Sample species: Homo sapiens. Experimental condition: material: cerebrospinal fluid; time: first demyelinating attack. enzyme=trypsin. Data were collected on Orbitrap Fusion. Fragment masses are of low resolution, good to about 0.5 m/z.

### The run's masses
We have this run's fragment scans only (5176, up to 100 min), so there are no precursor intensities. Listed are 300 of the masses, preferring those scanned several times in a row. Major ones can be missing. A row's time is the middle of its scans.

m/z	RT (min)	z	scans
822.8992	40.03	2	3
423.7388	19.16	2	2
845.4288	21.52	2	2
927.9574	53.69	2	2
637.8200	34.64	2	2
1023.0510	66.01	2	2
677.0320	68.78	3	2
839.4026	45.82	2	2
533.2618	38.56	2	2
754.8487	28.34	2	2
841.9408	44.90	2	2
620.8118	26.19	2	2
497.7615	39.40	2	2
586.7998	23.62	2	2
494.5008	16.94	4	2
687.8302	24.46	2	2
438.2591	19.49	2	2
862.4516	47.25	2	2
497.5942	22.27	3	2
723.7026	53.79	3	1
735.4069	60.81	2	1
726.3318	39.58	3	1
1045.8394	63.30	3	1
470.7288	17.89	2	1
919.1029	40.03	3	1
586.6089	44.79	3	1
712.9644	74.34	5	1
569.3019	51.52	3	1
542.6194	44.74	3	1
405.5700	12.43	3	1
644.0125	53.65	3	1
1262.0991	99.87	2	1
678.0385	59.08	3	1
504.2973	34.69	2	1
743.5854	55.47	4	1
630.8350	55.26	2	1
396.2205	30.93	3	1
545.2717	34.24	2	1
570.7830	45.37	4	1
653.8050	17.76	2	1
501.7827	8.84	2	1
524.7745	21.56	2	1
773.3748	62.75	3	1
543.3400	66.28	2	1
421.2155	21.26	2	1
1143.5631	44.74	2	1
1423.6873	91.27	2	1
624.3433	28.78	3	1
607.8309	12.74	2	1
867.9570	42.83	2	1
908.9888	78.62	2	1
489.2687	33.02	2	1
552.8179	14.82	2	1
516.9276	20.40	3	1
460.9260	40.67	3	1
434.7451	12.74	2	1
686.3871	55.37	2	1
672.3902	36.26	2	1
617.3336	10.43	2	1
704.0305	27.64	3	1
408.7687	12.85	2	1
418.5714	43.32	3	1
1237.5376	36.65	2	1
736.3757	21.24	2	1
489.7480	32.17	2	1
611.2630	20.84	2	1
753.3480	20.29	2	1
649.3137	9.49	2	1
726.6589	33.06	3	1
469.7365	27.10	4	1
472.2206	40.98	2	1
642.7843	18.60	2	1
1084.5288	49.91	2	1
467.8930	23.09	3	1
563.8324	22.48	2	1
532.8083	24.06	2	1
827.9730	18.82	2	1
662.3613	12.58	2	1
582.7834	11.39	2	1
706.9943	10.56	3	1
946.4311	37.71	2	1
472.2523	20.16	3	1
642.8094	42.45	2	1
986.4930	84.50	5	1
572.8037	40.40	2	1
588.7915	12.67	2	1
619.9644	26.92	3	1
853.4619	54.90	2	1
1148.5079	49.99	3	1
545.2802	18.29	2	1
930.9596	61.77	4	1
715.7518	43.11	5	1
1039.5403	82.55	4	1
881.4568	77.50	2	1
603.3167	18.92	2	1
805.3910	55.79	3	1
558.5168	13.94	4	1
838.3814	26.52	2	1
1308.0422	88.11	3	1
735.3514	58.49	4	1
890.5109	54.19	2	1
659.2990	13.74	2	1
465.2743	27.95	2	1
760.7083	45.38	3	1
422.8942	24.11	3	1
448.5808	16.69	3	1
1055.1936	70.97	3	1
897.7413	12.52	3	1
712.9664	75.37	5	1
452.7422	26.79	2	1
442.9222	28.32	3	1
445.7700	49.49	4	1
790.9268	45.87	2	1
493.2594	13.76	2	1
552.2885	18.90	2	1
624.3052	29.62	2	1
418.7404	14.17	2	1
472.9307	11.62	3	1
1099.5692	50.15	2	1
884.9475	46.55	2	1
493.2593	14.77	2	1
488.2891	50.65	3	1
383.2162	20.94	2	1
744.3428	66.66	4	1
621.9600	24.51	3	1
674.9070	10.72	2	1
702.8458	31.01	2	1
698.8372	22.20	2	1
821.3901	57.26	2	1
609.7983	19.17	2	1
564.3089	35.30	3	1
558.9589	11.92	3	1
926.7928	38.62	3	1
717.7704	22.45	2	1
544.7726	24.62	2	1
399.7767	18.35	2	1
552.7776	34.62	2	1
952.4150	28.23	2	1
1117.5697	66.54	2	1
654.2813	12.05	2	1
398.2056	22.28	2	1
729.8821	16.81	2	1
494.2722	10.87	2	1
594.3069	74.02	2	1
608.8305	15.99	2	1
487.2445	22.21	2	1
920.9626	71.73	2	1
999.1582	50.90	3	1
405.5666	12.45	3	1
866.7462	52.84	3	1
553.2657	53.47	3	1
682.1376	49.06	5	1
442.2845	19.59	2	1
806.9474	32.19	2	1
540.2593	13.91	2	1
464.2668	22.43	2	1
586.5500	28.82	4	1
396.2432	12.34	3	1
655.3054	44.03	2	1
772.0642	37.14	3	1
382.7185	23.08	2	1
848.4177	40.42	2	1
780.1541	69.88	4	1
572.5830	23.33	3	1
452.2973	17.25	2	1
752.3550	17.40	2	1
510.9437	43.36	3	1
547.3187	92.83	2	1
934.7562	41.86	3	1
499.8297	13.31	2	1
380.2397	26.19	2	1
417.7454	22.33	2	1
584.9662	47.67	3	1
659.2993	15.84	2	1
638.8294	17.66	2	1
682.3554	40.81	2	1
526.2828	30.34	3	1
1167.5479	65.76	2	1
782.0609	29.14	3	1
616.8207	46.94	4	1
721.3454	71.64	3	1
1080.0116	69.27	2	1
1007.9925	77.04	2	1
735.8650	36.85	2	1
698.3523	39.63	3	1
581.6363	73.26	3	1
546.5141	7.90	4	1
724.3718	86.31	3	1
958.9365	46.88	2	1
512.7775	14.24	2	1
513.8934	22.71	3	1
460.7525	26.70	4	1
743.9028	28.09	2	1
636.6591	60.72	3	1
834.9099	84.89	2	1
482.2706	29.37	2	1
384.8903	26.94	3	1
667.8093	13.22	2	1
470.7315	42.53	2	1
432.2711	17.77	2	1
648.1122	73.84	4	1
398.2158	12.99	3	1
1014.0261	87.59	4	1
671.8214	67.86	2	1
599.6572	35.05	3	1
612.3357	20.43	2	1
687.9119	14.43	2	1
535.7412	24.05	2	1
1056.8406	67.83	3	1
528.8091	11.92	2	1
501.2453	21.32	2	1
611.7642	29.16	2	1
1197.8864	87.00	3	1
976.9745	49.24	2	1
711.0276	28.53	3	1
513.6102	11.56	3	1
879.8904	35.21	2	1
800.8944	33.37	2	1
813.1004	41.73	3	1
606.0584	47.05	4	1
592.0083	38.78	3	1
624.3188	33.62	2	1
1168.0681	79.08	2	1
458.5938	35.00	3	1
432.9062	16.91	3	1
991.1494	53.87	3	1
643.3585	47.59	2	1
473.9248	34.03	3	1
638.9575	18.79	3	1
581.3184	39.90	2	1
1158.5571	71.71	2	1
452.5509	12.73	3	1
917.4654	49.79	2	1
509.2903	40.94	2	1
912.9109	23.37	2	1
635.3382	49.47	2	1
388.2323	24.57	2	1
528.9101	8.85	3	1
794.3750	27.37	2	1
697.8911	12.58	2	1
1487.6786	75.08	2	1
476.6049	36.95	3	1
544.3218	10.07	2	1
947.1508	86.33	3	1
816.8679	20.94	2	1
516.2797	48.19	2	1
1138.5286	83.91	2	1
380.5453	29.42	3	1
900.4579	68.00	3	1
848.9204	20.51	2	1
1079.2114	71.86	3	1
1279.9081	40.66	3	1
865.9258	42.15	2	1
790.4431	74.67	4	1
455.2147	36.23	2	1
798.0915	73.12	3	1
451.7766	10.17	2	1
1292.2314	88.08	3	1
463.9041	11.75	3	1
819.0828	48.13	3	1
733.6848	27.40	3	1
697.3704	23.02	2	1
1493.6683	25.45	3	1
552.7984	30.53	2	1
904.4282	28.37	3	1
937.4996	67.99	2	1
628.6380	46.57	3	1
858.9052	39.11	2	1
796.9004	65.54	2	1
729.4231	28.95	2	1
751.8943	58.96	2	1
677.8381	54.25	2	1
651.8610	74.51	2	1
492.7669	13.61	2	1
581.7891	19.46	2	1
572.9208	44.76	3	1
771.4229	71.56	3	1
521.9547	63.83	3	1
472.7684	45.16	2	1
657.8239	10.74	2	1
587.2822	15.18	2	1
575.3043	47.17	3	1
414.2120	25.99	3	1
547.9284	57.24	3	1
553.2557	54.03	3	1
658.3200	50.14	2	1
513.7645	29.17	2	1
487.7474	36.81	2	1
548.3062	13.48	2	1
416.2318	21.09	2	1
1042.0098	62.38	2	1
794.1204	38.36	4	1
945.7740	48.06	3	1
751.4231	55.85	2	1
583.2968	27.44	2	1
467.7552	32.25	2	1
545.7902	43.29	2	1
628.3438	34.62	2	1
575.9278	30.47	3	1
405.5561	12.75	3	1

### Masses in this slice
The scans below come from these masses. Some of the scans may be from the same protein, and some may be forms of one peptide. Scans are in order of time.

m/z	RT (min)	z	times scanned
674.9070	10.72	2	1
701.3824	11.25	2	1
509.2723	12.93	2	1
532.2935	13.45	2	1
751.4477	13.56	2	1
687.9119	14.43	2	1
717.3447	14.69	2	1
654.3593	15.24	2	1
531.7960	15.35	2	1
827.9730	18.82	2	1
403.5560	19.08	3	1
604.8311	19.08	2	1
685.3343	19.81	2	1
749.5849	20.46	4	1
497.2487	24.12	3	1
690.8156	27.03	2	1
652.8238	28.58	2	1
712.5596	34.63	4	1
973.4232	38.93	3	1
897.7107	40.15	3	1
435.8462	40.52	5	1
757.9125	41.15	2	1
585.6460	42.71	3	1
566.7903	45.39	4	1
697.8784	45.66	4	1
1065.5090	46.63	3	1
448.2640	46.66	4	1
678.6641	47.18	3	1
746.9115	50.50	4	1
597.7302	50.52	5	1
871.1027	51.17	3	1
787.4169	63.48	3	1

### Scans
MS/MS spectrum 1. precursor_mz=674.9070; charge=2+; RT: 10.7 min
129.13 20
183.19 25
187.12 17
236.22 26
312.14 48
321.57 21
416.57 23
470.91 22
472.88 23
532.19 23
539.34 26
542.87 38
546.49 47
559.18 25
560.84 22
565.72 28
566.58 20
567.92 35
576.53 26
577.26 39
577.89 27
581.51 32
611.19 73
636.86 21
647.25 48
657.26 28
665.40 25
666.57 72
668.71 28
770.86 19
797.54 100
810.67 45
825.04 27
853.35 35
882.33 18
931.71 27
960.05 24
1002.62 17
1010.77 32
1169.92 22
Putative IDs: {"KPIKLTQVEHR": "high"}
Ion assignments: [(312.14, "y2+"), (668.71, "y5+"), (1010.77, "y8+"), (611.19, "y10++"), (321.57, "b3-H2O+")]

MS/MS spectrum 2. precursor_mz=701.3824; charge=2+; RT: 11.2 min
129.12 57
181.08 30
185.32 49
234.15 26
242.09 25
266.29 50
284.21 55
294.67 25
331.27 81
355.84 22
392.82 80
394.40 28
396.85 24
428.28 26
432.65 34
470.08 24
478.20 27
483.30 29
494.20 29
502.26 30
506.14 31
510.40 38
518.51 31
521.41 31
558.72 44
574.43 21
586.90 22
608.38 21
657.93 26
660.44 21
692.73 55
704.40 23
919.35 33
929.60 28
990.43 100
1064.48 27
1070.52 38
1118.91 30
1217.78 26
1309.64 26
Putative IDs: {"SPVKAGVETTTPSK": "high"}
Ion assignments: [(234.15, "y2+"), (331.27, "y3+"), (919.35, "y9+"), (990.43, "y10+"), (1118.91, "y11+"), (1217.78, "y12+"), (657.93, "y13++"), (185.32, "b2+"), (284.21, "b3+"), (483.30, "b5+"), (129.12, "y1-H2O+"), (266.29, "b3-H2O+"), (394.40, "b4-H2O+"), (692.73, "precursor-H2O++")]

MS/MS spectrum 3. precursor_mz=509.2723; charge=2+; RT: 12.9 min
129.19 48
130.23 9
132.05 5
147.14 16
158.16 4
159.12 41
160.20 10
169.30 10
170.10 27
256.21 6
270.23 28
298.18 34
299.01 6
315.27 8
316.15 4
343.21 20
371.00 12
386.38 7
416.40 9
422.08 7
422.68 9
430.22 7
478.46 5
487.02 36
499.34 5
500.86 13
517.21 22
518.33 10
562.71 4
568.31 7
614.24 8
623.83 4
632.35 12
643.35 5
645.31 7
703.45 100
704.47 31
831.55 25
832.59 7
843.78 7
Putative IDs: {"WKADSSPVK": "high"}
Ion assignments: [(147.14, "y1+"), (343.21, "y3+"), (430.22, "y4+"), (517.21, "y5+"), (632.35, "y6+"), (703.45, "y7+"), (831.55, "y8+"), (416.40, "y8++"), (315.27, "b2+"), (386.38, "b3+"), (129.19, "y1-H2O+"), (499.34, "y5-H2O+"), (298.18, "b2-NH3+"), (518.33, "y5+ isotope"), (704.47, "y7+ isotope"), (832.59, "y8+ isotope")]

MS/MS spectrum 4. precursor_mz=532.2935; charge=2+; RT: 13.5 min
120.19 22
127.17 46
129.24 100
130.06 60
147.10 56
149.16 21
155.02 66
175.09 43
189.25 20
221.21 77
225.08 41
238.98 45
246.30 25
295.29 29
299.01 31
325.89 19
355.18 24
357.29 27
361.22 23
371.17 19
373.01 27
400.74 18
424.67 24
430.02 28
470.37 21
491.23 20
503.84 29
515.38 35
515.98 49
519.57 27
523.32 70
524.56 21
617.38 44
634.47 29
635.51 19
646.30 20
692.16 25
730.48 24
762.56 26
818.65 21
Putative IDs: {"GPFKDTATVK": "high"}
Ion assignments: [(147.10, "y1+"), (246.30, "y2+"), (519.57, "y5+"), (634.47, "y6+"), (762.56, "y7+"), (503.84, "y9++"), (155.02, "b2+"), (646.30, "b6+"), (818.65, "b8+"), (129.24, "y1-H2O+"), (127.17, "a2+"), (523.32, "precursor-H2O++"), (120.19, "imm F")]

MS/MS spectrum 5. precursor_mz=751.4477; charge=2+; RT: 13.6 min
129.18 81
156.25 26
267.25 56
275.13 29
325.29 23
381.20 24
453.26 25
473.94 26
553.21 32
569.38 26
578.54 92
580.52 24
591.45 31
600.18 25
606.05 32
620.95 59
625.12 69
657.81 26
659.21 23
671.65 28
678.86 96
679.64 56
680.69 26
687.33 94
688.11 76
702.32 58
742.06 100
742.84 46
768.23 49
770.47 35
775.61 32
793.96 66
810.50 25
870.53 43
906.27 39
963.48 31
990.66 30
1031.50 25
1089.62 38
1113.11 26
Putative IDs: {"KGVKVENRPFLSK": "high"}
Ion assignments: [(591.45, "y5+"), (990.66, "y8+"), (1089.62, "y9+"), (659.21, "y11++"), (687.33, "y12++"), (578.54, "b10++"), (129.18, "y1-H2O+"), (267.25, "b3-H2O+")]

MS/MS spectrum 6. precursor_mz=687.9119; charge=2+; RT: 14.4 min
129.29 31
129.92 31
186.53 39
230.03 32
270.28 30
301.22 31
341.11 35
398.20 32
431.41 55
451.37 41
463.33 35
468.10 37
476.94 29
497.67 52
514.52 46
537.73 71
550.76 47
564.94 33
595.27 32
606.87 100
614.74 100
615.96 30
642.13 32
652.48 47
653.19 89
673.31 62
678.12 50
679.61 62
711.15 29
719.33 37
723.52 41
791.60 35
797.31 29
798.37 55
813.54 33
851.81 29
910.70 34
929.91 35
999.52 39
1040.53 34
Putative IDs: {"LRKPLDFETKK": "high"}
Ion assignments: [(652.48, "y5+"), (270.28, "b2+"), (398.20, "b3+"), (723.52, "b6+"), (999.52, "b8+")]

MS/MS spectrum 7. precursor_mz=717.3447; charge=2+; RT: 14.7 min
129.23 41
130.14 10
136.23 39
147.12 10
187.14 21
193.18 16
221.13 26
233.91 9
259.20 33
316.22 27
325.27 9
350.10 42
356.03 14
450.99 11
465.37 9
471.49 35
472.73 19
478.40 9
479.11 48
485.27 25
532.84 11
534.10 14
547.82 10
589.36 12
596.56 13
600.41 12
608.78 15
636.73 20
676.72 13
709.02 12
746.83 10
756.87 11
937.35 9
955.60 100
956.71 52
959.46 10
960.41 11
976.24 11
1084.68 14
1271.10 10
Putative IDs: {"YGEEPEEEPKVK": "high"}
Ion assignments: [(147.12, "y1+"), (471.49, "y4+"), (600.41, "y5+"), (955.60, "y8+"), (478.40, "y8++"), (1084.68, "y9+"), (221.13, "b2+"), (350.10, "b3+"), (479.11, "b4+"), (129.23, "y1-H2O+"), (193.18, "a2+"), (956.71, "y8+ isotope")]

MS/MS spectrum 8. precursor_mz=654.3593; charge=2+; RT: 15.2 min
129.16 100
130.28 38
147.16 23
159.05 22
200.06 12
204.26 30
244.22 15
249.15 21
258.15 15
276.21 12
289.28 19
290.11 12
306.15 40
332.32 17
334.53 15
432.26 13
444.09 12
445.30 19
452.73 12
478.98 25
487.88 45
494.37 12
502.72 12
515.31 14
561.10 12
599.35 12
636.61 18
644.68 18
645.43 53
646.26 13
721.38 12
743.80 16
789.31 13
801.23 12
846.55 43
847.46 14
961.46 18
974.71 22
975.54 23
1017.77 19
Putative IDs: {"WFKGNTELKGK": "high"}
Ion assignments: [(147.16, "y1+"), (204.26, "y2+"), (332.32, "y3+"), (846.55, "y8+"), (974.71, "y9+"), (487.88, "y9++"), (432.26, "b7++"), (129.16, "y1-H2O+"), (478.98, "y9-H2O++"), (306.15, "a2+"), (445.30, "b3-NH3+ or y4+"), (645.43, "precursor-H2O++"), (847.46, "y8+ isotope")]

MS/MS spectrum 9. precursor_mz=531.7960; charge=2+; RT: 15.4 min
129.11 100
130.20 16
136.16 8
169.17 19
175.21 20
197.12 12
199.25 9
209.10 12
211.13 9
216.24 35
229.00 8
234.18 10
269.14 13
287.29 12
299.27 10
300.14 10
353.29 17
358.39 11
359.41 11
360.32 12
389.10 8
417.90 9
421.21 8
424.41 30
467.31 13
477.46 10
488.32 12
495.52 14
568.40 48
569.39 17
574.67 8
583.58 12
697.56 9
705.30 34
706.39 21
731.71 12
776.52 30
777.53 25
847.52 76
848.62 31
Putative IDs: {"SKAAHFVFR": "high"}
Ion assignments: [(175.21, "y1+"), (421.21, "y3+"), (568.40, "y4+"), (705.30, "y5+"), (353.29, "y5++"), (776.52, "y6+"), (847.52, "y7+"), (424.41, "y7++"), (488.32, "y8++"), (216.24, "b2+"), (287.29, "b3+"), (358.39, "b4+"), (199.25, "b2-NH3+"), (569.39, "y4+ isotope"), (848.62, "y7+ isotope")]

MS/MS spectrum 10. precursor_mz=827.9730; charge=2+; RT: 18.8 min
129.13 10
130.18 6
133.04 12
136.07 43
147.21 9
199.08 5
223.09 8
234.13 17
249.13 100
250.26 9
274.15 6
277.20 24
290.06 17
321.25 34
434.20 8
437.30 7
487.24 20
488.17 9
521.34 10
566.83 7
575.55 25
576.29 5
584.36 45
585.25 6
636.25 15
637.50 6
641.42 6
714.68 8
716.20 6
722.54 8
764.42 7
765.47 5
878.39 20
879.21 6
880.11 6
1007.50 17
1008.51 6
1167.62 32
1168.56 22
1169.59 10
Putative IDs: {"NIKEKETVIIPNEK": "fairly high"}
Ion assignments: [(147.21, "y1+"), (487.24, "y4+"), (129.13, "y1-H2O+"), (641.42, "y11-H2O++"), (488.17, "y4+ isotope")]

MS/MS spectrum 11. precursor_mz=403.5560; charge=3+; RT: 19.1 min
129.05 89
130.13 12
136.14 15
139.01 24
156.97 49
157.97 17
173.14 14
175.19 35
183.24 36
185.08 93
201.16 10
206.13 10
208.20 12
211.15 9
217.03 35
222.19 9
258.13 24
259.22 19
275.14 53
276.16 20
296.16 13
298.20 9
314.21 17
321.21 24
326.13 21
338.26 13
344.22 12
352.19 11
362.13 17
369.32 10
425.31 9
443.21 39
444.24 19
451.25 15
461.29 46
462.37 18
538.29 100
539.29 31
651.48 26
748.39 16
Putative IDs: {"HHSVPISIYR": "high"}
Ion assignments: [(175.19, "y1+"), (338.26, "y2+"), (451.25, "y3+"), (538.29, "y4+"), (651.48, "y5+"), (326.13, "y5++"), (748.39, "y6+"), (275.14, "b2+"), (362.13, "b3+"), (461.29, "b4+"), (344.22, "b3-H2O+"), (443.21, "b4-H2O+"), (136.14, "imm Y"), (462.37, "b4+ isotope"), (539.29, "y4+ isotope")]

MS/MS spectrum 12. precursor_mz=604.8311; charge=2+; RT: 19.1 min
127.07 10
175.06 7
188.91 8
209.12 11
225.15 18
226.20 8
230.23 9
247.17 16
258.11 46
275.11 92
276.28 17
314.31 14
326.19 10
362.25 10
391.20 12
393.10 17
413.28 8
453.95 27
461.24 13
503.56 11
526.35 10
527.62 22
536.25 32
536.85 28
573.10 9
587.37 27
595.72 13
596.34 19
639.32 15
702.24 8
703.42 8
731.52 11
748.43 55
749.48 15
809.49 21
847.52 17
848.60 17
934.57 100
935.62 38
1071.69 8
The same neutral mass as scan 11, at another charge and at about the same time. The peaks in common include scan 11's b2+, b3+, b4+, y1+, y5++ and y6+.
Putative IDs: {"HHSVPISIYR": "high"}
Ion assignments: [(175.06, "y1+"), (326.19, "y5++"), (748.43, "y6+"), (847.52, "y7+"), (934.57, "y8+"), (1071.69, "y9+"), (536.25, "y9++"), (275.11, "b2+"), (362.25, "b3+"), (461.24, "b4+"), (247.17, "a2+"), (595.72, "precursor-H2O++"), (749.48, "y6+ isotope"), (935.62, "y8+ isotope")]

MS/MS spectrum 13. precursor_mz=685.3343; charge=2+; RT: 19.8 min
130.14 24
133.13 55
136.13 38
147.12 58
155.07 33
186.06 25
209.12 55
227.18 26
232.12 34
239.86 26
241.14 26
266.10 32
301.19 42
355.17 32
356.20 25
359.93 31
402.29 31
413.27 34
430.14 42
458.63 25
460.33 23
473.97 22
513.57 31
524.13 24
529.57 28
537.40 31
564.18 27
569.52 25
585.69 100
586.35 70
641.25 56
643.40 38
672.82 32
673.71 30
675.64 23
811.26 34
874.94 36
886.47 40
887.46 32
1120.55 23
Putative IDs: {"AGAPGEEDIQGPTK": "medium"}
Ion assignments: [(147.12, "y1+"), (402.29, "y4+"), (643.40, "y6+"), (887.46, "y8+"), (537.40, "y10++"), (585.69, "y11++"), (130.14, "y1-NH3+")]

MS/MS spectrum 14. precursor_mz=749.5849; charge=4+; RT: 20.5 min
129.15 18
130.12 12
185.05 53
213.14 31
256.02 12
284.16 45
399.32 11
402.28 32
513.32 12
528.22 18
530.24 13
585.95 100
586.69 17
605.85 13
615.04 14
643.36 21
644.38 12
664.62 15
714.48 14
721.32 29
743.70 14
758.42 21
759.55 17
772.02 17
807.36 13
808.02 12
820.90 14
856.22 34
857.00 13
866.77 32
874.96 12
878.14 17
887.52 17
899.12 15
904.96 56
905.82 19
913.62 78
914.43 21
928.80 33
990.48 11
Putative IDs: {"DPADASEAHESSSRGEAGAPGEEDIQGPTK": "fairly high"}
Ion assignments: [(402.28, "y4+"), (530.24, "y5+"), (643.36, "y6+"), (758.42, "y7+"), (887.52, "y8+"), (856.22, "y17++"), (866.77, "y26+++"), (928.80, "y28+++"), (213.14, "b2+"), (284.16, "b3+"), (399.32, "b4+"), (878.14, "b18++"), (913.62, "b19++"), (990.48, "b21++"), (129.15, "y1-H2O+"), (513.32, "y5-NH3+"), (185.05, "a2+"), (585.95, "b18+++ or y11++")]

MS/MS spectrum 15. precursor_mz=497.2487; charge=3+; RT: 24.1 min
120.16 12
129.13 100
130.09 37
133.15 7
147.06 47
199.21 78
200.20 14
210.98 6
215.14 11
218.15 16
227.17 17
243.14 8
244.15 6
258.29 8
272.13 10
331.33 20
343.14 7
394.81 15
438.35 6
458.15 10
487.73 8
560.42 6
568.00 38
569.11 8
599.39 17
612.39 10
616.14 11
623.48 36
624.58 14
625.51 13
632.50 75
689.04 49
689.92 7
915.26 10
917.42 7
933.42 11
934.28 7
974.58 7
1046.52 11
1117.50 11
Putative IDs: {"Q(+0.98)EEKVWRQEEK": "low"}
Ion assignments: [(147.06, "y1+"), (438.35, "y6++"), (974.58, "y7+"), (487.73, "y7++"), (616.14, "y9++"), (129.13, "y1-H2O+")]

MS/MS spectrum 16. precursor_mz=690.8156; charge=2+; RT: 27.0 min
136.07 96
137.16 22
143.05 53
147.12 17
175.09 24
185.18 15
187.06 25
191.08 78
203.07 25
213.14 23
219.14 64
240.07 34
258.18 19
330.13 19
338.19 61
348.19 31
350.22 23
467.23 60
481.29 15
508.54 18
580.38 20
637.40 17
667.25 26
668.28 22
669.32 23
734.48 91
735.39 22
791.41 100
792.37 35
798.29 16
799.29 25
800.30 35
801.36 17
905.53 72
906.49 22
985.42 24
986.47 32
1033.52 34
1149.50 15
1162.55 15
Putative IDs: {"SMEQNGPGLEYR": "high"}
Ion assignments: [(175.09, "y1+"), (338.19, "y2+"), (467.23, "y3+"), (580.38, "y4+"), (637.40, "y5+"), (734.48, "y6+"), (791.41, "y7+"), (905.53, "y8+"), (1033.52, "y9+"), (1162.55, "y10+"), (219.14, "b2+"), (348.19, "b3+"), (801.36, "b8+"), (330.13, "b3-H2O+"), (191.08, "a2+"), (136.07, "imm Y"), (735.39, "y6+ isotope"), (792.37, "y7+ isotope"), (906.49, "y8+ isotope")]

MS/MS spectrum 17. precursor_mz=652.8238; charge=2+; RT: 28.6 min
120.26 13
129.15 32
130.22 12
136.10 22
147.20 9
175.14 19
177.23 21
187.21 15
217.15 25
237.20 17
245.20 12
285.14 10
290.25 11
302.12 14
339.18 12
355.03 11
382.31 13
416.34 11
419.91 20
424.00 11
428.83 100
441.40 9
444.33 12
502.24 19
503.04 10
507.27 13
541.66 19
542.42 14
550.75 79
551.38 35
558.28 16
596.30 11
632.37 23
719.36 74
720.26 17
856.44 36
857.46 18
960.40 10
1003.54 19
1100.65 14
Putative IDs: {"GFPFHSSEIQR": "high"}
Ion assignments: [(175.14, "y1+"), (416.34, "y3+"), (632.37, "y5+"), (719.36, "y6+"), (856.44, "y7+"), (428.83, "y7++"), (1003.54, "y8+"), (1100.65, "y9+"), (550.75, "y9++"), (302.12, "b3+"), (419.91, "y7-H2O++"), (187.21, "b2-H2O+"), (177.23, "a2+"), (558.28, "a5+"), (720.26, "y6+ isotope"), (857.46, "y7+ isotope")]

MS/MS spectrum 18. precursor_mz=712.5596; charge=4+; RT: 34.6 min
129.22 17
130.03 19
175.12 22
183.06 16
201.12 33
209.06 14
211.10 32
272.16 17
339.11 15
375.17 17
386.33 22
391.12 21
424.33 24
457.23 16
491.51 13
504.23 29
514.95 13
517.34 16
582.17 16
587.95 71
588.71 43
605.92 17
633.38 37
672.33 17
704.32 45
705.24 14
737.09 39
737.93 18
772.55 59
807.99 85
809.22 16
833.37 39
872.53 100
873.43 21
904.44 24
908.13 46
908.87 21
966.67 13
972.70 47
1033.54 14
Putative IDs: {"RGGEERVGEEDEEAAEAEAEAEEAER": "high"}
Ion assignments: [(175.12, "y1+"), (375.17, "y3+"), (504.23, "y4+"), (633.38, "y5+"), (704.32, "y6+"), (833.37, "y7+"), (904.44, "y8+"), (1033.54, "y9+"), (517.34, "y9++"), (737.09, "b13++"), (491.51, "b13+++"), (772.55, "b14++"), (807.99, "b15++"), (872.53, "b16++"), (582.17, "b16+++"), (908.13, "b17++"), (605.92, "b17+++"), (972.70, "b18++"), (672.33, "b12++ or b19+++"), (705.24, "y6+ isotope")]

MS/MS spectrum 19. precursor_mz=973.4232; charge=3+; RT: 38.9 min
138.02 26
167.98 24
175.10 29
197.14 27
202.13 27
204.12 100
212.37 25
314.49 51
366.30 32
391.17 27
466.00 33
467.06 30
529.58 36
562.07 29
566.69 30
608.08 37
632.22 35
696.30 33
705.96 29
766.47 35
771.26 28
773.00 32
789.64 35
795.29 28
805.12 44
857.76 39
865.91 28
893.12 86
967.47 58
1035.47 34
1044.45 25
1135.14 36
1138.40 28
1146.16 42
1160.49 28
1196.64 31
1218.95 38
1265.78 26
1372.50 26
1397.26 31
Putative IDs: {"GGEERVGEEDEEAAEAEAEAEEAERAR": "fairly high"}
Ion assignments: [(175.10, "y1+"), (366.30, "y6++"), (566.69, "y10++"), (766.47, "y14++"), (1146.16, "y21++"), (1372.50, "b26++"), (967.47, "precursor-H2O+++")]

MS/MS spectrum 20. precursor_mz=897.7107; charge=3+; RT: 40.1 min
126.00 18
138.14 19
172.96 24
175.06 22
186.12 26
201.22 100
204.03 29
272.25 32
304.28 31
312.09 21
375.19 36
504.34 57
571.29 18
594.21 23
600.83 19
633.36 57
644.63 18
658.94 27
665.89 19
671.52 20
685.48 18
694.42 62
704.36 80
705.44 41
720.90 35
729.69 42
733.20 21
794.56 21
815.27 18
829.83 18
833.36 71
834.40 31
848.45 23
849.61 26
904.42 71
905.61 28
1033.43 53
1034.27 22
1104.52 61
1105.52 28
Against scan 18, the neutral mass is about 156.10 Da lighter. Shared peaks include that scan's y1+, y3+, y4+, y5+, y6+, y7+, y8+ and y9+. Moved by the same mass, divided by the ion's charge: scan 18's b13++ to 658.94 (b12++ here), b14++ to 694.42 (b13++ here), b15++ to 729.69 (b14++ here), b16++ to 794.56 (b15++ here), b17++ to 829.83 (b16++ here).
Putative IDs: {"GGEERVGEEDEEAAEAEAEAEEAER": "high"}
Ion assignments: [(175.06, "y1+"), (304.28, "y2+"), (375.19, "y3+"), (504.34, "y4+"), (633.36, "y5+"), (704.36, "y6+"), (833.36, "y7+"), (904.42, "y8+"), (1033.43, "y9+"), (1104.52, "y10+"), (594.21, "b11++"), (658.94, "b12++"), (694.42, "b13++"), (729.69, "b14++"), (794.56, "b15++"), (829.83, "b16++"), (720.90, "b14-H2O++"), (685.48, "b13-H2O++ or b7+"), (705.44, "y6+ isotope"), (834.40, "y7+ isotope"), (905.61, "y8+ isotope"), (1034.27, "y9+ isotope"), (1105.52, "y10+ isotope")]

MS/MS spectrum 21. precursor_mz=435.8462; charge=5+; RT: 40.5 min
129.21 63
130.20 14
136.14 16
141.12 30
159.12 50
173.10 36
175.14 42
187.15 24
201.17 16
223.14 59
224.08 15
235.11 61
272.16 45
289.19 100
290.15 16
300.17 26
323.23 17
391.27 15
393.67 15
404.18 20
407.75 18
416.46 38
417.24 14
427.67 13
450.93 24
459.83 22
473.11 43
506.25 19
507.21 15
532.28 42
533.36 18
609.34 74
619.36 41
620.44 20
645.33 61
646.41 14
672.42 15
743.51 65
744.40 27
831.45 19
Putative IDs: {"VKHDHTLSLTVLWLKDNR": "high"}
Ion assignments: [(175.14, "y1+"), (289.19, "y2+"), (404.18, "y3+"), (532.28, "y4+"), (645.33, "y5+"), (323.23, "y5++"), (459.83, "b8++"), (416.46, "b7++ or y6++"), (831.45, "y6+ or b7+"), (159.12, "imm W"), (533.36, "y4+ isotope"), (646.41, "y5+ isotope")]

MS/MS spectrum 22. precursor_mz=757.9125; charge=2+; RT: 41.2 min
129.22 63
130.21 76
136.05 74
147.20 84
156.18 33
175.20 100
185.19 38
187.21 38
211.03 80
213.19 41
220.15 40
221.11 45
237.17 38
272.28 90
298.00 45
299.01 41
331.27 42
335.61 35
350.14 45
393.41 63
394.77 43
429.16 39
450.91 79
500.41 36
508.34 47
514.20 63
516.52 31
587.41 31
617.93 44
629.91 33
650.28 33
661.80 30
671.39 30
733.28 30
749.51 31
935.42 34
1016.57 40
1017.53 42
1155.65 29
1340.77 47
Putative IDs: {"VSLAEDDDRLIIR": "high"}
Ion assignments: [(175.20, "y1+"), (514.20, "y4+"), (393.41, "y6++"), (450.91, "y7++"), (508.34, "y8++"), (187.21, "b2+"), (500.41, "b5+"), (1340.77, "b12+"), (272.28, "a3+")]

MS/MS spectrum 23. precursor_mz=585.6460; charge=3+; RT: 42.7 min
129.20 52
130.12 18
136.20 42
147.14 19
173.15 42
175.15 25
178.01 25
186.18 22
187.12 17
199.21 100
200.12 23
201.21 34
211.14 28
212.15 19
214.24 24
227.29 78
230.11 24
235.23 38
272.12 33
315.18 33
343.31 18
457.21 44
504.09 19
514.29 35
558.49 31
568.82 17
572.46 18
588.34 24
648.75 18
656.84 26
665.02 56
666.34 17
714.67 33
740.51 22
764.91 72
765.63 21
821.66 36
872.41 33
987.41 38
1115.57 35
Putative IDs: {"LLTVNVKDWNDNAPR": "high"}
Ion assignments: [(175.15, "y1+"), (272.12, "y2+"), (343.31, "y3+"), (457.21, "y4+"), (572.46, "y5+"), (872.41, "y7+"), (987.41, "y8+"), (1115.57, "y9+"), (558.49, "y9++"), (665.02, "y11++"), (714.67, "y12++"), (764.91, "y13++"), (821.66, "y14++"), (227.29, "b2+"), (214.24, "b4++"), (199.21, "a2+")]

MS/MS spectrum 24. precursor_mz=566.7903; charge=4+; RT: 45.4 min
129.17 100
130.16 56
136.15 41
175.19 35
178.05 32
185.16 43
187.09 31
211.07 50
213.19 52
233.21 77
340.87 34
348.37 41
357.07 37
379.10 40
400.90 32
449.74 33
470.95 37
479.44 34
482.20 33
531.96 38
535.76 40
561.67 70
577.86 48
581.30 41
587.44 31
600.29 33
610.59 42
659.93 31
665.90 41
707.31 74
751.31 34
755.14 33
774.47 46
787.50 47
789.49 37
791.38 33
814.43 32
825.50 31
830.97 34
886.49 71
Putative IDs: {"MEPFHFKNSVIKVPMMNSK": "fairly high"}
Ion assignments: [(348.37, "y3+"), (479.44, "y4+"), (610.59, "y5+"), (707.31, "y6+"), (789.49, "b6+"), (665.90, "b11++"), (233.21, "a2+")]

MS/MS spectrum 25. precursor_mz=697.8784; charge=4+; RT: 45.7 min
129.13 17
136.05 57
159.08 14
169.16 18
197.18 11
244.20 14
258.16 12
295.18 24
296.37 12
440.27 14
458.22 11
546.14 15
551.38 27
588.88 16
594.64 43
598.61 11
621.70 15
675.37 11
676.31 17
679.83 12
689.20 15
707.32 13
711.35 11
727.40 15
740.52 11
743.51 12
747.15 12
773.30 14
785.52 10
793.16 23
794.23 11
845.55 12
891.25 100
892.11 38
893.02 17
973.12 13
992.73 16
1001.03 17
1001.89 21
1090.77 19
Putative IDs: {"EGAMSAQLGYPVVGWHIANKKPPLPK": "fairly high"}
Ion assignments: [(244.20, "y2+"), (551.38, "y5+"), (992.73, "y9+"), (743.51, "y13++"), (793.16, "y14++"), (891.25, "y16++"), (594.64, "y16+++"), (1001.03, "y18++"), (258.16, "b3+"), (675.37, "b7+"), (845.55, "b9+"), (129.13, "y1-H2O+"), (169.16, "b2-H2O+"), (458.22, "b5-H2O+"), (136.05, "imm Y"), (159.08, "imm W")]

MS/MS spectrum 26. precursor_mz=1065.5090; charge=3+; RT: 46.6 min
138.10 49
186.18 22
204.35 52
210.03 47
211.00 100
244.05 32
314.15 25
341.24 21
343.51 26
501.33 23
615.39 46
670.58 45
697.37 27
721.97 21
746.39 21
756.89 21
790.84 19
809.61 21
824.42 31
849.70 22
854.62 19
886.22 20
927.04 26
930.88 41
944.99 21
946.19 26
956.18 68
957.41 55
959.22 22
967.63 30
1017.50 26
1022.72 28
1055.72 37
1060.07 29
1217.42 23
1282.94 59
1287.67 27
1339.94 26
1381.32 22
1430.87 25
Putative IDs: {"MNNGDVDLTSDRYSMVGGNLVINNPDKQK": "fairly high"}
Ion assignments: [(138.10, "y2++"), (615.39, "y5+"), (1055.72, "y9+"), (1339.94, "y12+"), (670.58, "y12++"), (1017.50, "y18++"), (927.04, "y25+++"), (946.19, "y26+++"), (746.39, "b7+"), (501.33, "y4-NH3+"), (1282.94, "y11+ or y23++")]

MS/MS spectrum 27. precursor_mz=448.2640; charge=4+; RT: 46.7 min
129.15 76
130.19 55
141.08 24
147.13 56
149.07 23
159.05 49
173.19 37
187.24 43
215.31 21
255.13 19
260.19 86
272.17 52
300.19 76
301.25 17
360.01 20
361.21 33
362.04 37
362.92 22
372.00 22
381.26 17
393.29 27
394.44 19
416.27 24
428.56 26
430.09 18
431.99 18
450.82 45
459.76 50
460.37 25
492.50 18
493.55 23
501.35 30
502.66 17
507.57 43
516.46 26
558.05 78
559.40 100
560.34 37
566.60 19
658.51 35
Relative to scan 21, this peptide measures about 385.17 Da lighter. The peaks in common include that scan's b8++. Shifted by that mass: that scan's y4+ to 147.13 (y1+ here), y5+ to 260.19 (y2+ here).
Putative IDs: {"VKHDHTLSLTVLWLK": "high"}
Ion assignments: [(147.13, "y1+"), (260.19, "y2+"), (559.40, "y4+"), (658.51, "y5+"), (360.01, "b6++"), (416.27, "b7++"), (459.76, "b8++"), (516.46, "b9++"), (129.15, "y1-H2O+"), (159.05, "imm W"), (560.34, "y4+ isotope")]

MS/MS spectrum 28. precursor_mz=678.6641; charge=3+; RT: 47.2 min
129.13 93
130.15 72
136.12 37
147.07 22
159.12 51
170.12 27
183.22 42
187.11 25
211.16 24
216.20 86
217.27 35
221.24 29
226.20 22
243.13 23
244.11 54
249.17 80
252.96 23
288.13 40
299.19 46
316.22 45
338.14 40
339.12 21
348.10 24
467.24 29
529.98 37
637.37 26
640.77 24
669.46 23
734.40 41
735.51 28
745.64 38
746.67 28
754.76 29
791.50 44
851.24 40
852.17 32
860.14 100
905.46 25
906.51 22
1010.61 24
Relative to scan 16, the neutral mass is about 653.35 Da heavier. The peaks in common include scan 16's y2+, y3+, y5+, y6+, y7+ and y8+.
Putative IDs: {"WEPLKSMEQNGPGLEYR": "high"}
Ion assignments: [(338.14, "y2+"), (467.24, "y3+"), (637.37, "y5+"), (734.40, "y6+"), (791.50, "y7+"), (905.46, "y8+"), (754.76, "y13++"), (860.14, "y15++"), (316.22, "b2+"), (288.13, "a2+"), (136.12, "imm Y"), (159.12, "imm W")]

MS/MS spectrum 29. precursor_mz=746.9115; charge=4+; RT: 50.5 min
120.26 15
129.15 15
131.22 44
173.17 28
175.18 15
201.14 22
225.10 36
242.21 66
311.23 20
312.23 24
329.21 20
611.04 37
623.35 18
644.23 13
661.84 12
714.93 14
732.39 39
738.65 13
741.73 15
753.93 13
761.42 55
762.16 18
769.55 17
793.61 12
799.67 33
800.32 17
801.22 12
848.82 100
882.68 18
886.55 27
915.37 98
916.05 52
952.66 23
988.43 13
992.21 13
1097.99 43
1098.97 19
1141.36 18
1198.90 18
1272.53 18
Putative IDs: {"LQSLFDSPDFSKITGKPIKLTQVEHR": "high"}
Ion assignments: [(175.18, "y1+"), (312.23, "y2+"), (769.55, "y6+"), (882.68, "y7+"), (611.04, "y10++"), (753.93, "y13++"), (661.84, "y17+++"), (1097.99, "y19++"), (732.39, "y19+++"), (1141.36, "y20++"), (761.42, "y20+++"), (1198.90, "y21++"), (799.67, "y21+++"), (915.37, "y24+++"), (242.21, "b2+"), (329.21, "b3+"), (988.43, "b18++"), (225.10, "b2-NH3+"), (311.23, "b3-H2O+"), (848.82, "y22+++ or b23+++"), (1272.53, "y22++ or b23++"), (120.26, "imm F")]

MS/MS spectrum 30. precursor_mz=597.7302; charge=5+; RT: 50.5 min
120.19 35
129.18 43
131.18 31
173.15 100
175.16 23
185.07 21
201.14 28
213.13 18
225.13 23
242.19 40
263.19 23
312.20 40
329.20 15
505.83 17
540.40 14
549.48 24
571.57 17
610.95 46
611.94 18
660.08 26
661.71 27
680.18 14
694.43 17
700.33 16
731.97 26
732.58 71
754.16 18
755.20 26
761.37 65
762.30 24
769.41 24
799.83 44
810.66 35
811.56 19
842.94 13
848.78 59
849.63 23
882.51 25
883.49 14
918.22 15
The same neutral mass as scan 29, in a different charge state and at about the same time. Recurring here: that scan's y2+, y6+, y7+, y10++, y13++, y17+++, y20+++ and y21+++.
Putative IDs: {"LQSLFDSPDFSKITGKPIKLTQVEHR": "high"}
Ion assignments: [(175.16, "y1+"), (312.20, "y2+"), (540.40, "y4+"), (769.41, "y6+"), (882.51, "y7+"), (505.83, "y8++"), (610.95, "y10++"), (754.16, "y13++"), (810.66, "y14++"), (918.22, "y16++"), (661.71, "y17+++"), (761.37, "y20+++"), (799.83, "y21+++"), (242.19, "b2+"), (329.20, "b3+"), (225.13, "b2-NH3+"), (848.78, "y22+++ or b23+++"), (120.19, "imm F"), (883.49, "y7+ isotope")]

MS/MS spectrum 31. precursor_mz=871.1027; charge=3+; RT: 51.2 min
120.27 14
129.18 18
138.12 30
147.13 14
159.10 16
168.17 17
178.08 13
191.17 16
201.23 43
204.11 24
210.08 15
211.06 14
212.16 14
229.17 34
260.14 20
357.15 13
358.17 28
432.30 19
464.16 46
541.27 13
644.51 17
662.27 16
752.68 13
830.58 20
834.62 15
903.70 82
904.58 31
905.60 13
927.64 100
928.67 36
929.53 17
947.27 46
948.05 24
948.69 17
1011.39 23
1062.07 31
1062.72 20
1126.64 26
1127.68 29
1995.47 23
Putative IDs: {"FASEEYRGSVVENSEPGELVATLK": "fairly high"}
Ion assignments: [(147.13, "y1+"), (260.14, "y2+"), (432.30, "y4+"), (644.51, "y6+"), (830.58, "y8+"), (927.64, "y9+"), (464.16, "y9++"), (129.18, "y1-H2O+"), (201.23, "b2-H2O+"), (191.17, "a2+"), (120.27, "imm F"), (928.67, "y9+ isotope")]

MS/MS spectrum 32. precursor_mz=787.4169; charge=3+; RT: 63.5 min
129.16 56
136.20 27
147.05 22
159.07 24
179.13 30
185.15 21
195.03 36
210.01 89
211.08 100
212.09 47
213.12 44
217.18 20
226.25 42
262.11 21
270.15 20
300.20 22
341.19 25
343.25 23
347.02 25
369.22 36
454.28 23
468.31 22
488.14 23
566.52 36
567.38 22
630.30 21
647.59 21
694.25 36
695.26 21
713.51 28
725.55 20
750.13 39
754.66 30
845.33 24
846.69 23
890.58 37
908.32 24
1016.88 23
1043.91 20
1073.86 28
Putative IDs: {"IPDGVVSVSPKEPFTISVWM(+15.99)R": "fairly high"}
Ion assignments: [(694.25, "y5+"), (908.32, "y7+"), (846.69, "y14++"), (890.58, "y15++"), (750.13, "y20+++"), (211.08, "b2+"), (159.07, "imm W"), (695.26, "y5+ isotope")]

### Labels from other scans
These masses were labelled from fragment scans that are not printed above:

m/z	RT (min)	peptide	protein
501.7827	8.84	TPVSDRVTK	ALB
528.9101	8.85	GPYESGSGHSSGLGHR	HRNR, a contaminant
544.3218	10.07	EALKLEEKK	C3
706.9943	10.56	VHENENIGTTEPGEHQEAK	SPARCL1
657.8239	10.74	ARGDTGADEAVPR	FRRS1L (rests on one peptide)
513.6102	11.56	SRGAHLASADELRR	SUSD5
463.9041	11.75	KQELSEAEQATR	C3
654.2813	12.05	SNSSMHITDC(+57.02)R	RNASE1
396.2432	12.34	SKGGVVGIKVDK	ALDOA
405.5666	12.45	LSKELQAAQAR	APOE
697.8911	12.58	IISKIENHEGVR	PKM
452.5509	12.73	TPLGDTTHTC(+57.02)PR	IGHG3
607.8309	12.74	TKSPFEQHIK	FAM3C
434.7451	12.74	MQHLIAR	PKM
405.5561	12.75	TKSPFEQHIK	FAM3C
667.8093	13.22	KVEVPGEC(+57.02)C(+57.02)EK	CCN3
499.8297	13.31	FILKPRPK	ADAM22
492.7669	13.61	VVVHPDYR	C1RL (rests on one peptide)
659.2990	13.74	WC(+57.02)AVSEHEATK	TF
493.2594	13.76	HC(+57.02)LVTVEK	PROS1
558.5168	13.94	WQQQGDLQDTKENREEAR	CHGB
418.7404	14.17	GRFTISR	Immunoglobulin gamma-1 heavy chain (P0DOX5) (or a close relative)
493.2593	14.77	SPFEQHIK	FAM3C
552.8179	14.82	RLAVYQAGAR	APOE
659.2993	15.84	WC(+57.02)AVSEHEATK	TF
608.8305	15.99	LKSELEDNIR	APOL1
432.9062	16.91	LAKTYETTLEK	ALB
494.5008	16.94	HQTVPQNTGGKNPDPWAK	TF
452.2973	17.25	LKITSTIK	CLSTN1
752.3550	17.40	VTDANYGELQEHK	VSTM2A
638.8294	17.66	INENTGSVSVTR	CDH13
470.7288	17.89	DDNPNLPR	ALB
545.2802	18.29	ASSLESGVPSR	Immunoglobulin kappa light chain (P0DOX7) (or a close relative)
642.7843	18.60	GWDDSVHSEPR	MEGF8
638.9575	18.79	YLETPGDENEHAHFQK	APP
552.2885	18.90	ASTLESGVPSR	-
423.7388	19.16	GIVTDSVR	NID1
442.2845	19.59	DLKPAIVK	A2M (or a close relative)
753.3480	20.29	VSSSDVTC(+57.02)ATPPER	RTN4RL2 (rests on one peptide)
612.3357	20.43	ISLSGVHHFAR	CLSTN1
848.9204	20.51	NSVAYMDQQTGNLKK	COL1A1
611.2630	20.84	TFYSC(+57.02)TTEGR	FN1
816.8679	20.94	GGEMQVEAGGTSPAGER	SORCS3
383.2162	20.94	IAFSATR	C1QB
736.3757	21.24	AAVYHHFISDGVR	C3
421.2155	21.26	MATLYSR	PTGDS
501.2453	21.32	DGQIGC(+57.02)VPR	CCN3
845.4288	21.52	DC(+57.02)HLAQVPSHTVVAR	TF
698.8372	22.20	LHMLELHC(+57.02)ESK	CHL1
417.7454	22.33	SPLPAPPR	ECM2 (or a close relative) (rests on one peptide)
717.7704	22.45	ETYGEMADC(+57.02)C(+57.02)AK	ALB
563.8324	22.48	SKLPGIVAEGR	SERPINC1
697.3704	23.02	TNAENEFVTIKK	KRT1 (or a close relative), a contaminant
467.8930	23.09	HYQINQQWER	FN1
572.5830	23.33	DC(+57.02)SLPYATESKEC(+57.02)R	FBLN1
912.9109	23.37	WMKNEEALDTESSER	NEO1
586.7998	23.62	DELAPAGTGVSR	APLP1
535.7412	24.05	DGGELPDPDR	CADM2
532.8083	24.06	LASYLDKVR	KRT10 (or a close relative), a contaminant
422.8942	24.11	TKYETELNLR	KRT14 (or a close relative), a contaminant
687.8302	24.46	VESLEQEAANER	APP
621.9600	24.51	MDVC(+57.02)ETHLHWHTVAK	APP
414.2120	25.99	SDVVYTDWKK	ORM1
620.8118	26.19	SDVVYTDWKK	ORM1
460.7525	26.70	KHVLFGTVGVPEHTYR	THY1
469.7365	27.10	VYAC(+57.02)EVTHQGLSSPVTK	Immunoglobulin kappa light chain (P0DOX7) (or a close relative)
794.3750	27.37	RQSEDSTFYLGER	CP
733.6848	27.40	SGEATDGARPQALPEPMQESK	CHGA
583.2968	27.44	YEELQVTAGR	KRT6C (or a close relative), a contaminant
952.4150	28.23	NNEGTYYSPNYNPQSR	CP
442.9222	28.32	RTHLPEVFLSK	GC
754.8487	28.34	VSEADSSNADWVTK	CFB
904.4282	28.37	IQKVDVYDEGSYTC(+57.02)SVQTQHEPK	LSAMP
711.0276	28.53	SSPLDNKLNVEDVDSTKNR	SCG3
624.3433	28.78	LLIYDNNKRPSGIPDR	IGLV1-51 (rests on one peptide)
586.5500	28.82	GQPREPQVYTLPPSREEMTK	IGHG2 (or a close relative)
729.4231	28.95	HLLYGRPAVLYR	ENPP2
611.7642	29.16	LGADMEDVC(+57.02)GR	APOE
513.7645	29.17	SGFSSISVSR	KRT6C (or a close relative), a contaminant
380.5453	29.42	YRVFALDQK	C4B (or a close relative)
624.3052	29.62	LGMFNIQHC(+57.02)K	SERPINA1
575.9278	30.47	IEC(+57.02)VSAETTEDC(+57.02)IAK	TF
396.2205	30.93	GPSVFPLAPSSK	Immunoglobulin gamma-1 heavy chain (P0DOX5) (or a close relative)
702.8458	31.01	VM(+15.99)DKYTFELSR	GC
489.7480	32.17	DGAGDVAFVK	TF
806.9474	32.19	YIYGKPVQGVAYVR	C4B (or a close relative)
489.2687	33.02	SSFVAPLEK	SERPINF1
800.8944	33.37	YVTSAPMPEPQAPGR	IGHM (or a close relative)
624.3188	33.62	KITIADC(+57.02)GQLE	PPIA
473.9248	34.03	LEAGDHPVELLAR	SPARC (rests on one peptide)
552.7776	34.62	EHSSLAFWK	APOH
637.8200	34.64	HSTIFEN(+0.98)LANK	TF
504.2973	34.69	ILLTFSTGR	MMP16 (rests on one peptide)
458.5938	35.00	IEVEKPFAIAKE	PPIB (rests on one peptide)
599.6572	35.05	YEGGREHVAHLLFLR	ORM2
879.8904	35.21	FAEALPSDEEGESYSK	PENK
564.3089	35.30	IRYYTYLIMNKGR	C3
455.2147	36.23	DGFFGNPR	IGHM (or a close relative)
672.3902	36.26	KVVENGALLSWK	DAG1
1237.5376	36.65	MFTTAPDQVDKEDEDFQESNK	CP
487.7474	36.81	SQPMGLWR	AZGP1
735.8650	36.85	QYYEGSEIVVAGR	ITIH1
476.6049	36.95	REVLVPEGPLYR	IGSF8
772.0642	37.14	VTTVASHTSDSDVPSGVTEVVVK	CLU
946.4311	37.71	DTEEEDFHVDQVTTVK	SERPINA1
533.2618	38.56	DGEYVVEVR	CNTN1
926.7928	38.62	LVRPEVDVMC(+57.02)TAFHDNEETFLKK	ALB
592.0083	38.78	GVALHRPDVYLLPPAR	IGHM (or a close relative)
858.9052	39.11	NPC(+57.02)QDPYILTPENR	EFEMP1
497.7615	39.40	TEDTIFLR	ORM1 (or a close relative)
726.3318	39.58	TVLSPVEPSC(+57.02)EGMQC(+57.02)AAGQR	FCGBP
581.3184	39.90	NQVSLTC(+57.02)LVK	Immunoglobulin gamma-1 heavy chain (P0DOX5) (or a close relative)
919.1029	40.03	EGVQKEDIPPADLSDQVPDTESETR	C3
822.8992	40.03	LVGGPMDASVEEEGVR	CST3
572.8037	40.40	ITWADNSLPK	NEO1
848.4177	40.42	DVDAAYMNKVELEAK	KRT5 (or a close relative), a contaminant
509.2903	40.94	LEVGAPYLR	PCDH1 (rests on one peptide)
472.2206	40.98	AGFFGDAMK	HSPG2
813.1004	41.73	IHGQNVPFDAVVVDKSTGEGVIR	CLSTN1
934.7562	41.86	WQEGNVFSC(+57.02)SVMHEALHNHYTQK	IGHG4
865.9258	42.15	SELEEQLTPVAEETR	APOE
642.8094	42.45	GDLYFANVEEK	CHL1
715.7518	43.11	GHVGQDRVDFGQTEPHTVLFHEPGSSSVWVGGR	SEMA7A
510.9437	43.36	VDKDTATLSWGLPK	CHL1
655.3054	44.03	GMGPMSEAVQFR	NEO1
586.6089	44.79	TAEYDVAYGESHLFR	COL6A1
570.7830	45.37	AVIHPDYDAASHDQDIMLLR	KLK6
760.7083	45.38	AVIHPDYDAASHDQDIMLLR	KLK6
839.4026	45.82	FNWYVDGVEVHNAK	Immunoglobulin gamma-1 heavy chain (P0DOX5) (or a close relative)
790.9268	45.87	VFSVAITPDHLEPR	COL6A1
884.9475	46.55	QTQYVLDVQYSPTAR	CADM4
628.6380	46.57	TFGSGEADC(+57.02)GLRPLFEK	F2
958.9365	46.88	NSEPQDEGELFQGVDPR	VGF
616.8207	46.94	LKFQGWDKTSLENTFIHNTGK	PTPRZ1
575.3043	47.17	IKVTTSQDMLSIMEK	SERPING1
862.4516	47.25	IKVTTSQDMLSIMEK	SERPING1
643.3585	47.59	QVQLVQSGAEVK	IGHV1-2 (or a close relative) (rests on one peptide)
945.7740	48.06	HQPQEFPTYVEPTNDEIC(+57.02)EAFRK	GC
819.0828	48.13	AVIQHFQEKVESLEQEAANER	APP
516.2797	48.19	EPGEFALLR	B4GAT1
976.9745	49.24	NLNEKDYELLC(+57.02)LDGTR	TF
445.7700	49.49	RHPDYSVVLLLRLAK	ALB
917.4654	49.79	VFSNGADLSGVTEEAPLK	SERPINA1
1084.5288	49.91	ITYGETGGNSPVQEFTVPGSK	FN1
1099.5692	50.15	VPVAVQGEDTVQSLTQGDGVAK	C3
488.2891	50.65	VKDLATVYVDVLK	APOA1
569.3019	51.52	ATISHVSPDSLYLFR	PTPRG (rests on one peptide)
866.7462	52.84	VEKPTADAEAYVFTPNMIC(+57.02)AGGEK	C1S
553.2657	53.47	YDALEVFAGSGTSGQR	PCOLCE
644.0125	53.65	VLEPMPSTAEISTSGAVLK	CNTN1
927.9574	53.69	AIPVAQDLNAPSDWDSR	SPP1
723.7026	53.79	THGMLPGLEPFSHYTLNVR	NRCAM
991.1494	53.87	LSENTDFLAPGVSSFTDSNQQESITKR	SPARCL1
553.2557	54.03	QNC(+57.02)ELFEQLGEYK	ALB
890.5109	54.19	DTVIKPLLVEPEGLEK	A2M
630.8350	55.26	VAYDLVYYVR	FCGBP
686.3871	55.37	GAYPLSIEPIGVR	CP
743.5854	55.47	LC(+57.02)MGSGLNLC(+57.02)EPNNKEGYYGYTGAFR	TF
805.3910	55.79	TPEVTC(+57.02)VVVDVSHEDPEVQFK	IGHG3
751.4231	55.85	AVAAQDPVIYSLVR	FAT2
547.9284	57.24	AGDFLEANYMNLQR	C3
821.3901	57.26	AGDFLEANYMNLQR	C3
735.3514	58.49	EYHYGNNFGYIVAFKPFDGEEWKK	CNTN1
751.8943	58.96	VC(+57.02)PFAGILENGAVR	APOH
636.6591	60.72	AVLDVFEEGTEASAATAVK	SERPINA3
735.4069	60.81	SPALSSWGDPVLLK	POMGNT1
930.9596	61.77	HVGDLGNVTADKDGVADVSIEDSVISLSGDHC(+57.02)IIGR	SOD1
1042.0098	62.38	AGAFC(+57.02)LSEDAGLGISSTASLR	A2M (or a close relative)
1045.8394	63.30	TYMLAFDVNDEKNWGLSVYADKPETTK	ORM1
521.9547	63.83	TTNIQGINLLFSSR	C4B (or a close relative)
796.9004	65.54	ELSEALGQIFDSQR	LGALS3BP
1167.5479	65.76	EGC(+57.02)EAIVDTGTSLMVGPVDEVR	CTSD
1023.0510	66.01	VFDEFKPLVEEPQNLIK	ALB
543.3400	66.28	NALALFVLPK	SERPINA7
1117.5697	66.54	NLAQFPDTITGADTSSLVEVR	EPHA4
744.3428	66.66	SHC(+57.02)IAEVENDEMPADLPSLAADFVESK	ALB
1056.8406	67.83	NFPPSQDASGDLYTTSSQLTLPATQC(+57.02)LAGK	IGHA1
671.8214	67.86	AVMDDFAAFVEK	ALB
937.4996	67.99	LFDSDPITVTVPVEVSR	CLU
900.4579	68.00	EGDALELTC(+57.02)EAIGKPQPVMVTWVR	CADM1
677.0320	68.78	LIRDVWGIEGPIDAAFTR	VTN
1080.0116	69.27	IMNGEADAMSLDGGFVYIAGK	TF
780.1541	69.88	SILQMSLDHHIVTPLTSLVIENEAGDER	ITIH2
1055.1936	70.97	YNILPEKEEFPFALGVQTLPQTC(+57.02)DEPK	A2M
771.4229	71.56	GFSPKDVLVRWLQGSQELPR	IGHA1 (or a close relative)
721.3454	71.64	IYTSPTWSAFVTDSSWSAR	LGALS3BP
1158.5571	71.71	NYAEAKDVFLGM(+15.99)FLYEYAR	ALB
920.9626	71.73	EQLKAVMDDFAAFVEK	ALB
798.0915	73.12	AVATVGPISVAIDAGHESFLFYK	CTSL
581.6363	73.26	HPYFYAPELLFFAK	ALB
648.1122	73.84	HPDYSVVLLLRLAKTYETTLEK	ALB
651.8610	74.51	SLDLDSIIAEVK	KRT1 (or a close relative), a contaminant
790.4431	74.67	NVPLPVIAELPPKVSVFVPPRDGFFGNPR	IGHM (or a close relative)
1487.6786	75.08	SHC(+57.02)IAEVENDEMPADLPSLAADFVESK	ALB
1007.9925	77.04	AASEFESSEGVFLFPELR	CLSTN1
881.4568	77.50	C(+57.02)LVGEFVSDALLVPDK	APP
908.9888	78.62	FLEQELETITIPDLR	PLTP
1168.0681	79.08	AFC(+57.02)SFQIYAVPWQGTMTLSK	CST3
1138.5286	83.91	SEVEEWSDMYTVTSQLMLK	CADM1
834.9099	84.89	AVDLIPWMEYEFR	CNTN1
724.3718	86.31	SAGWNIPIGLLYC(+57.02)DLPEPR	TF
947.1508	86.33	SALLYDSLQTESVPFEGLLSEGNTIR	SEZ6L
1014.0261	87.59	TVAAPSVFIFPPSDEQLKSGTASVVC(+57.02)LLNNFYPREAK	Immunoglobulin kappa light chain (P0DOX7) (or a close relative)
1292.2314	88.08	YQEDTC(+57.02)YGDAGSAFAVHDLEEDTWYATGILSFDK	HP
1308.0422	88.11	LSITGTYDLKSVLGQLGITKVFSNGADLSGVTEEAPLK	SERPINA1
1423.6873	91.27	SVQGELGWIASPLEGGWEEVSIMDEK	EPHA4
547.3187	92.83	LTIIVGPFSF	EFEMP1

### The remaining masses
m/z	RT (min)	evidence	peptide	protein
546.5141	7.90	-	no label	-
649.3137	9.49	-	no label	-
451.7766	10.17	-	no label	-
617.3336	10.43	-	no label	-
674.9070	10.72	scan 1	KPIKLTQVEHR	SERPINF1
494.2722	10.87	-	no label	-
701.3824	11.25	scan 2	SPVKAGVETTTPSK	IGLC2 (or a close relative)
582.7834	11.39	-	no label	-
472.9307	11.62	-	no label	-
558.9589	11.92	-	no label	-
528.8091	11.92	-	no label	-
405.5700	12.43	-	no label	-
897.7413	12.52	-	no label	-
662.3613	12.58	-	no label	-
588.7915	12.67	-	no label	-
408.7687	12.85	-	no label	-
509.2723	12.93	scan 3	WKADSSPVK	IGLC2 (or a close relative)
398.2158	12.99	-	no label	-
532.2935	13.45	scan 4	GPFKDTATVK	CDH8 (or a close relative)
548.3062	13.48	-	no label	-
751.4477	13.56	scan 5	KGVKVENRPFLSK	NTM
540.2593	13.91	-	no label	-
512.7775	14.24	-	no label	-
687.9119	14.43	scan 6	LRKPLDFETKK	CDH8
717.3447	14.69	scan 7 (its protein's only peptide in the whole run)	YGEEPEEEPKVK	ADGRB2 (rests on one peptide)
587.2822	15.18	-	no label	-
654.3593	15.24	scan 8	WFKGNTELKGK	CADM1
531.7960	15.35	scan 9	SKAAHFVFR	NCAM1
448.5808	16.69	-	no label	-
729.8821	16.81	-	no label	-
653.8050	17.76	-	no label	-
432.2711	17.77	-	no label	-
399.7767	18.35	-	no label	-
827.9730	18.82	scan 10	NIKEKETVIIPNEK	OGN
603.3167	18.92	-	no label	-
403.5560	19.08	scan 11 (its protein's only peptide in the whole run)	HHSVPISIYR	NRXN3 (rests on one peptide)
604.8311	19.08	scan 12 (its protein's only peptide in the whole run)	HHSVPISIYR	NRXN3 (rests on one peptide)
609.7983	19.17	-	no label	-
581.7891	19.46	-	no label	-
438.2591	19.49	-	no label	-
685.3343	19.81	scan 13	AGAPGEEDIQGPTK (uncertain)	CHGB, if the peptide is right
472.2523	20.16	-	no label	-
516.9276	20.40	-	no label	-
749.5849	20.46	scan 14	DPADASEAHESSSRGEAGAPGEEDIQGPTK	CHGB
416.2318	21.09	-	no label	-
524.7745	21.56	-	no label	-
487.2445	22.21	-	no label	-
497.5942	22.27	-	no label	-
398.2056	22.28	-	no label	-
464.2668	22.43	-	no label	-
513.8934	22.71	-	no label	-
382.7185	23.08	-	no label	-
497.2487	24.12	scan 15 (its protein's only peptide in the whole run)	Q(+0.98)EEKVWRQEEK (only a guess)	GOLGA6L22 (or a close relative), if the peptide is right (rests on one peptide)
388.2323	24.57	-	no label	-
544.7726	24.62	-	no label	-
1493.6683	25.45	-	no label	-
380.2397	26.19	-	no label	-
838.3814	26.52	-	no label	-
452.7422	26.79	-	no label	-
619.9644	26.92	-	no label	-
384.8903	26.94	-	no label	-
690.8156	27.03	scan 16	SMEQNGPGLEYR	CHL1
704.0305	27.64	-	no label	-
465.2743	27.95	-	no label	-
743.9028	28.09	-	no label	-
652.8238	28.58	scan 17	GFPFHSSEIQR	APLP1
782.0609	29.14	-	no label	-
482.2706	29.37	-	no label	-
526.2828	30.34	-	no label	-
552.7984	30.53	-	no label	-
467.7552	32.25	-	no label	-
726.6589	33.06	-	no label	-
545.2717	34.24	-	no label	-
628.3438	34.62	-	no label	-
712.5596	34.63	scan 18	RGGEERVGEEDEEAAEAEAEAEEAER	VGF
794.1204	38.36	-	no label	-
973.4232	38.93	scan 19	GGEERVGEEDEEAAEAEAEAEEAERAR	VGF
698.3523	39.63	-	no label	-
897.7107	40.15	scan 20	GGEERVGEEDEEAAEAEAEAEEAER	VGF
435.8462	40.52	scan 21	VKHDHTLSLTVLWLKDNR	NRCAM
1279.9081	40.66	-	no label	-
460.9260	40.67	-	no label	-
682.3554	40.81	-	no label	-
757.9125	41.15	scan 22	VSLAEDDDRLIIR	SEZ6
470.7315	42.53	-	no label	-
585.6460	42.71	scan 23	LLTVNVKDWNDNAPR	FAT2
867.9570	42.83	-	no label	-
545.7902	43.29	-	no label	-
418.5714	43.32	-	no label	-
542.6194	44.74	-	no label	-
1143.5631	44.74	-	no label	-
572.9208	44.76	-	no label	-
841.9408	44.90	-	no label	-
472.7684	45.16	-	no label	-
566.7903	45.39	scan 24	MEPFHFKNSVIKVPMMNSK	SERPING1
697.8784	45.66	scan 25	EGAMSAQLGYPVVGWHIANKKPPLPK	DAG1
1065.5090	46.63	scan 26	MNNGDVDLTSDRYSMVGGNLVINNPDKQK	CNTN1
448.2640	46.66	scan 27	VKHDHTLSLTVLWLK	NRCAM
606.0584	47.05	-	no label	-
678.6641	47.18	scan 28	WEPLKSMEQNGPGLEYR	CHL1
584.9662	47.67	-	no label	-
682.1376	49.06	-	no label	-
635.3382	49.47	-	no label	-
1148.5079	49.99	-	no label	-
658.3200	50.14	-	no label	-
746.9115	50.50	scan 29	LQSLFDSPDFSKITGKPIKLTQVEHR	SERPINF1
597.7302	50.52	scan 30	LQSLFDSPDFSKITGKPIKLTQVEHR	SERPINF1
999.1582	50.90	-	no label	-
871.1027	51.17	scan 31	FASEEYRGSVVENSEPGELVATLK	FAT2
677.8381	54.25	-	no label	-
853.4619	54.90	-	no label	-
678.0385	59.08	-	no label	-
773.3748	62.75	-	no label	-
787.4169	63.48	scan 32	IPDGVVSVSPKEPFTISVWM(+15.99)R	CLSTN1
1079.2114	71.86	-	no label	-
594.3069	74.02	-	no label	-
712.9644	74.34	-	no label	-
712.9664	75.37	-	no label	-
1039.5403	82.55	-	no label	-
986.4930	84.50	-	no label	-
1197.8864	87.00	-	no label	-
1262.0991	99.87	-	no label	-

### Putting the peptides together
- Scans 1, 29 and 30: 2 peptides of Pigment epithelium-derived factor (SERPINF1, P36955). These scans cover residues 334-359 of its 418 residues.
- Scans 2 and 3: 2 peptides of Immunoglobulin lambda constant 2 (IGLC2, P0DOY2). These scans cover residues 42-60 of its 106 residues. Each could also come from a close relative.
- Scans 4 and 6: 2 peptides of Cadherin-8 (CDH8, P55286). These scans cover residues 339-349 and 370-379 of its 799 residues. 1 of the peptides could also come from a close relative.
- Scans 16 and 28: 2 peptides of Neural cell adhesion molecule L1-like protein (CHL1, O00533). These scans cover residues 732-748 of its 1208 residues.
- Scans 18, 19 and 20: 3 peptides of Neurosecretory protein VGF (VGF, O15240). These scans cover residues 372-399 of its 615 residues.
- Scans 21 and 27: 2 peptides of Neuronal cell adhesion molecule (NRCAM, Q92823). These scans cover residues 569-586 of its 1304 residues.
- Scans 23 and 31: 2 peptides of Protocadherin Fat 2 (FAT2, Q9NYQ8). These scans cover residues 805-819 and 2906-2929 of its 4349 residues.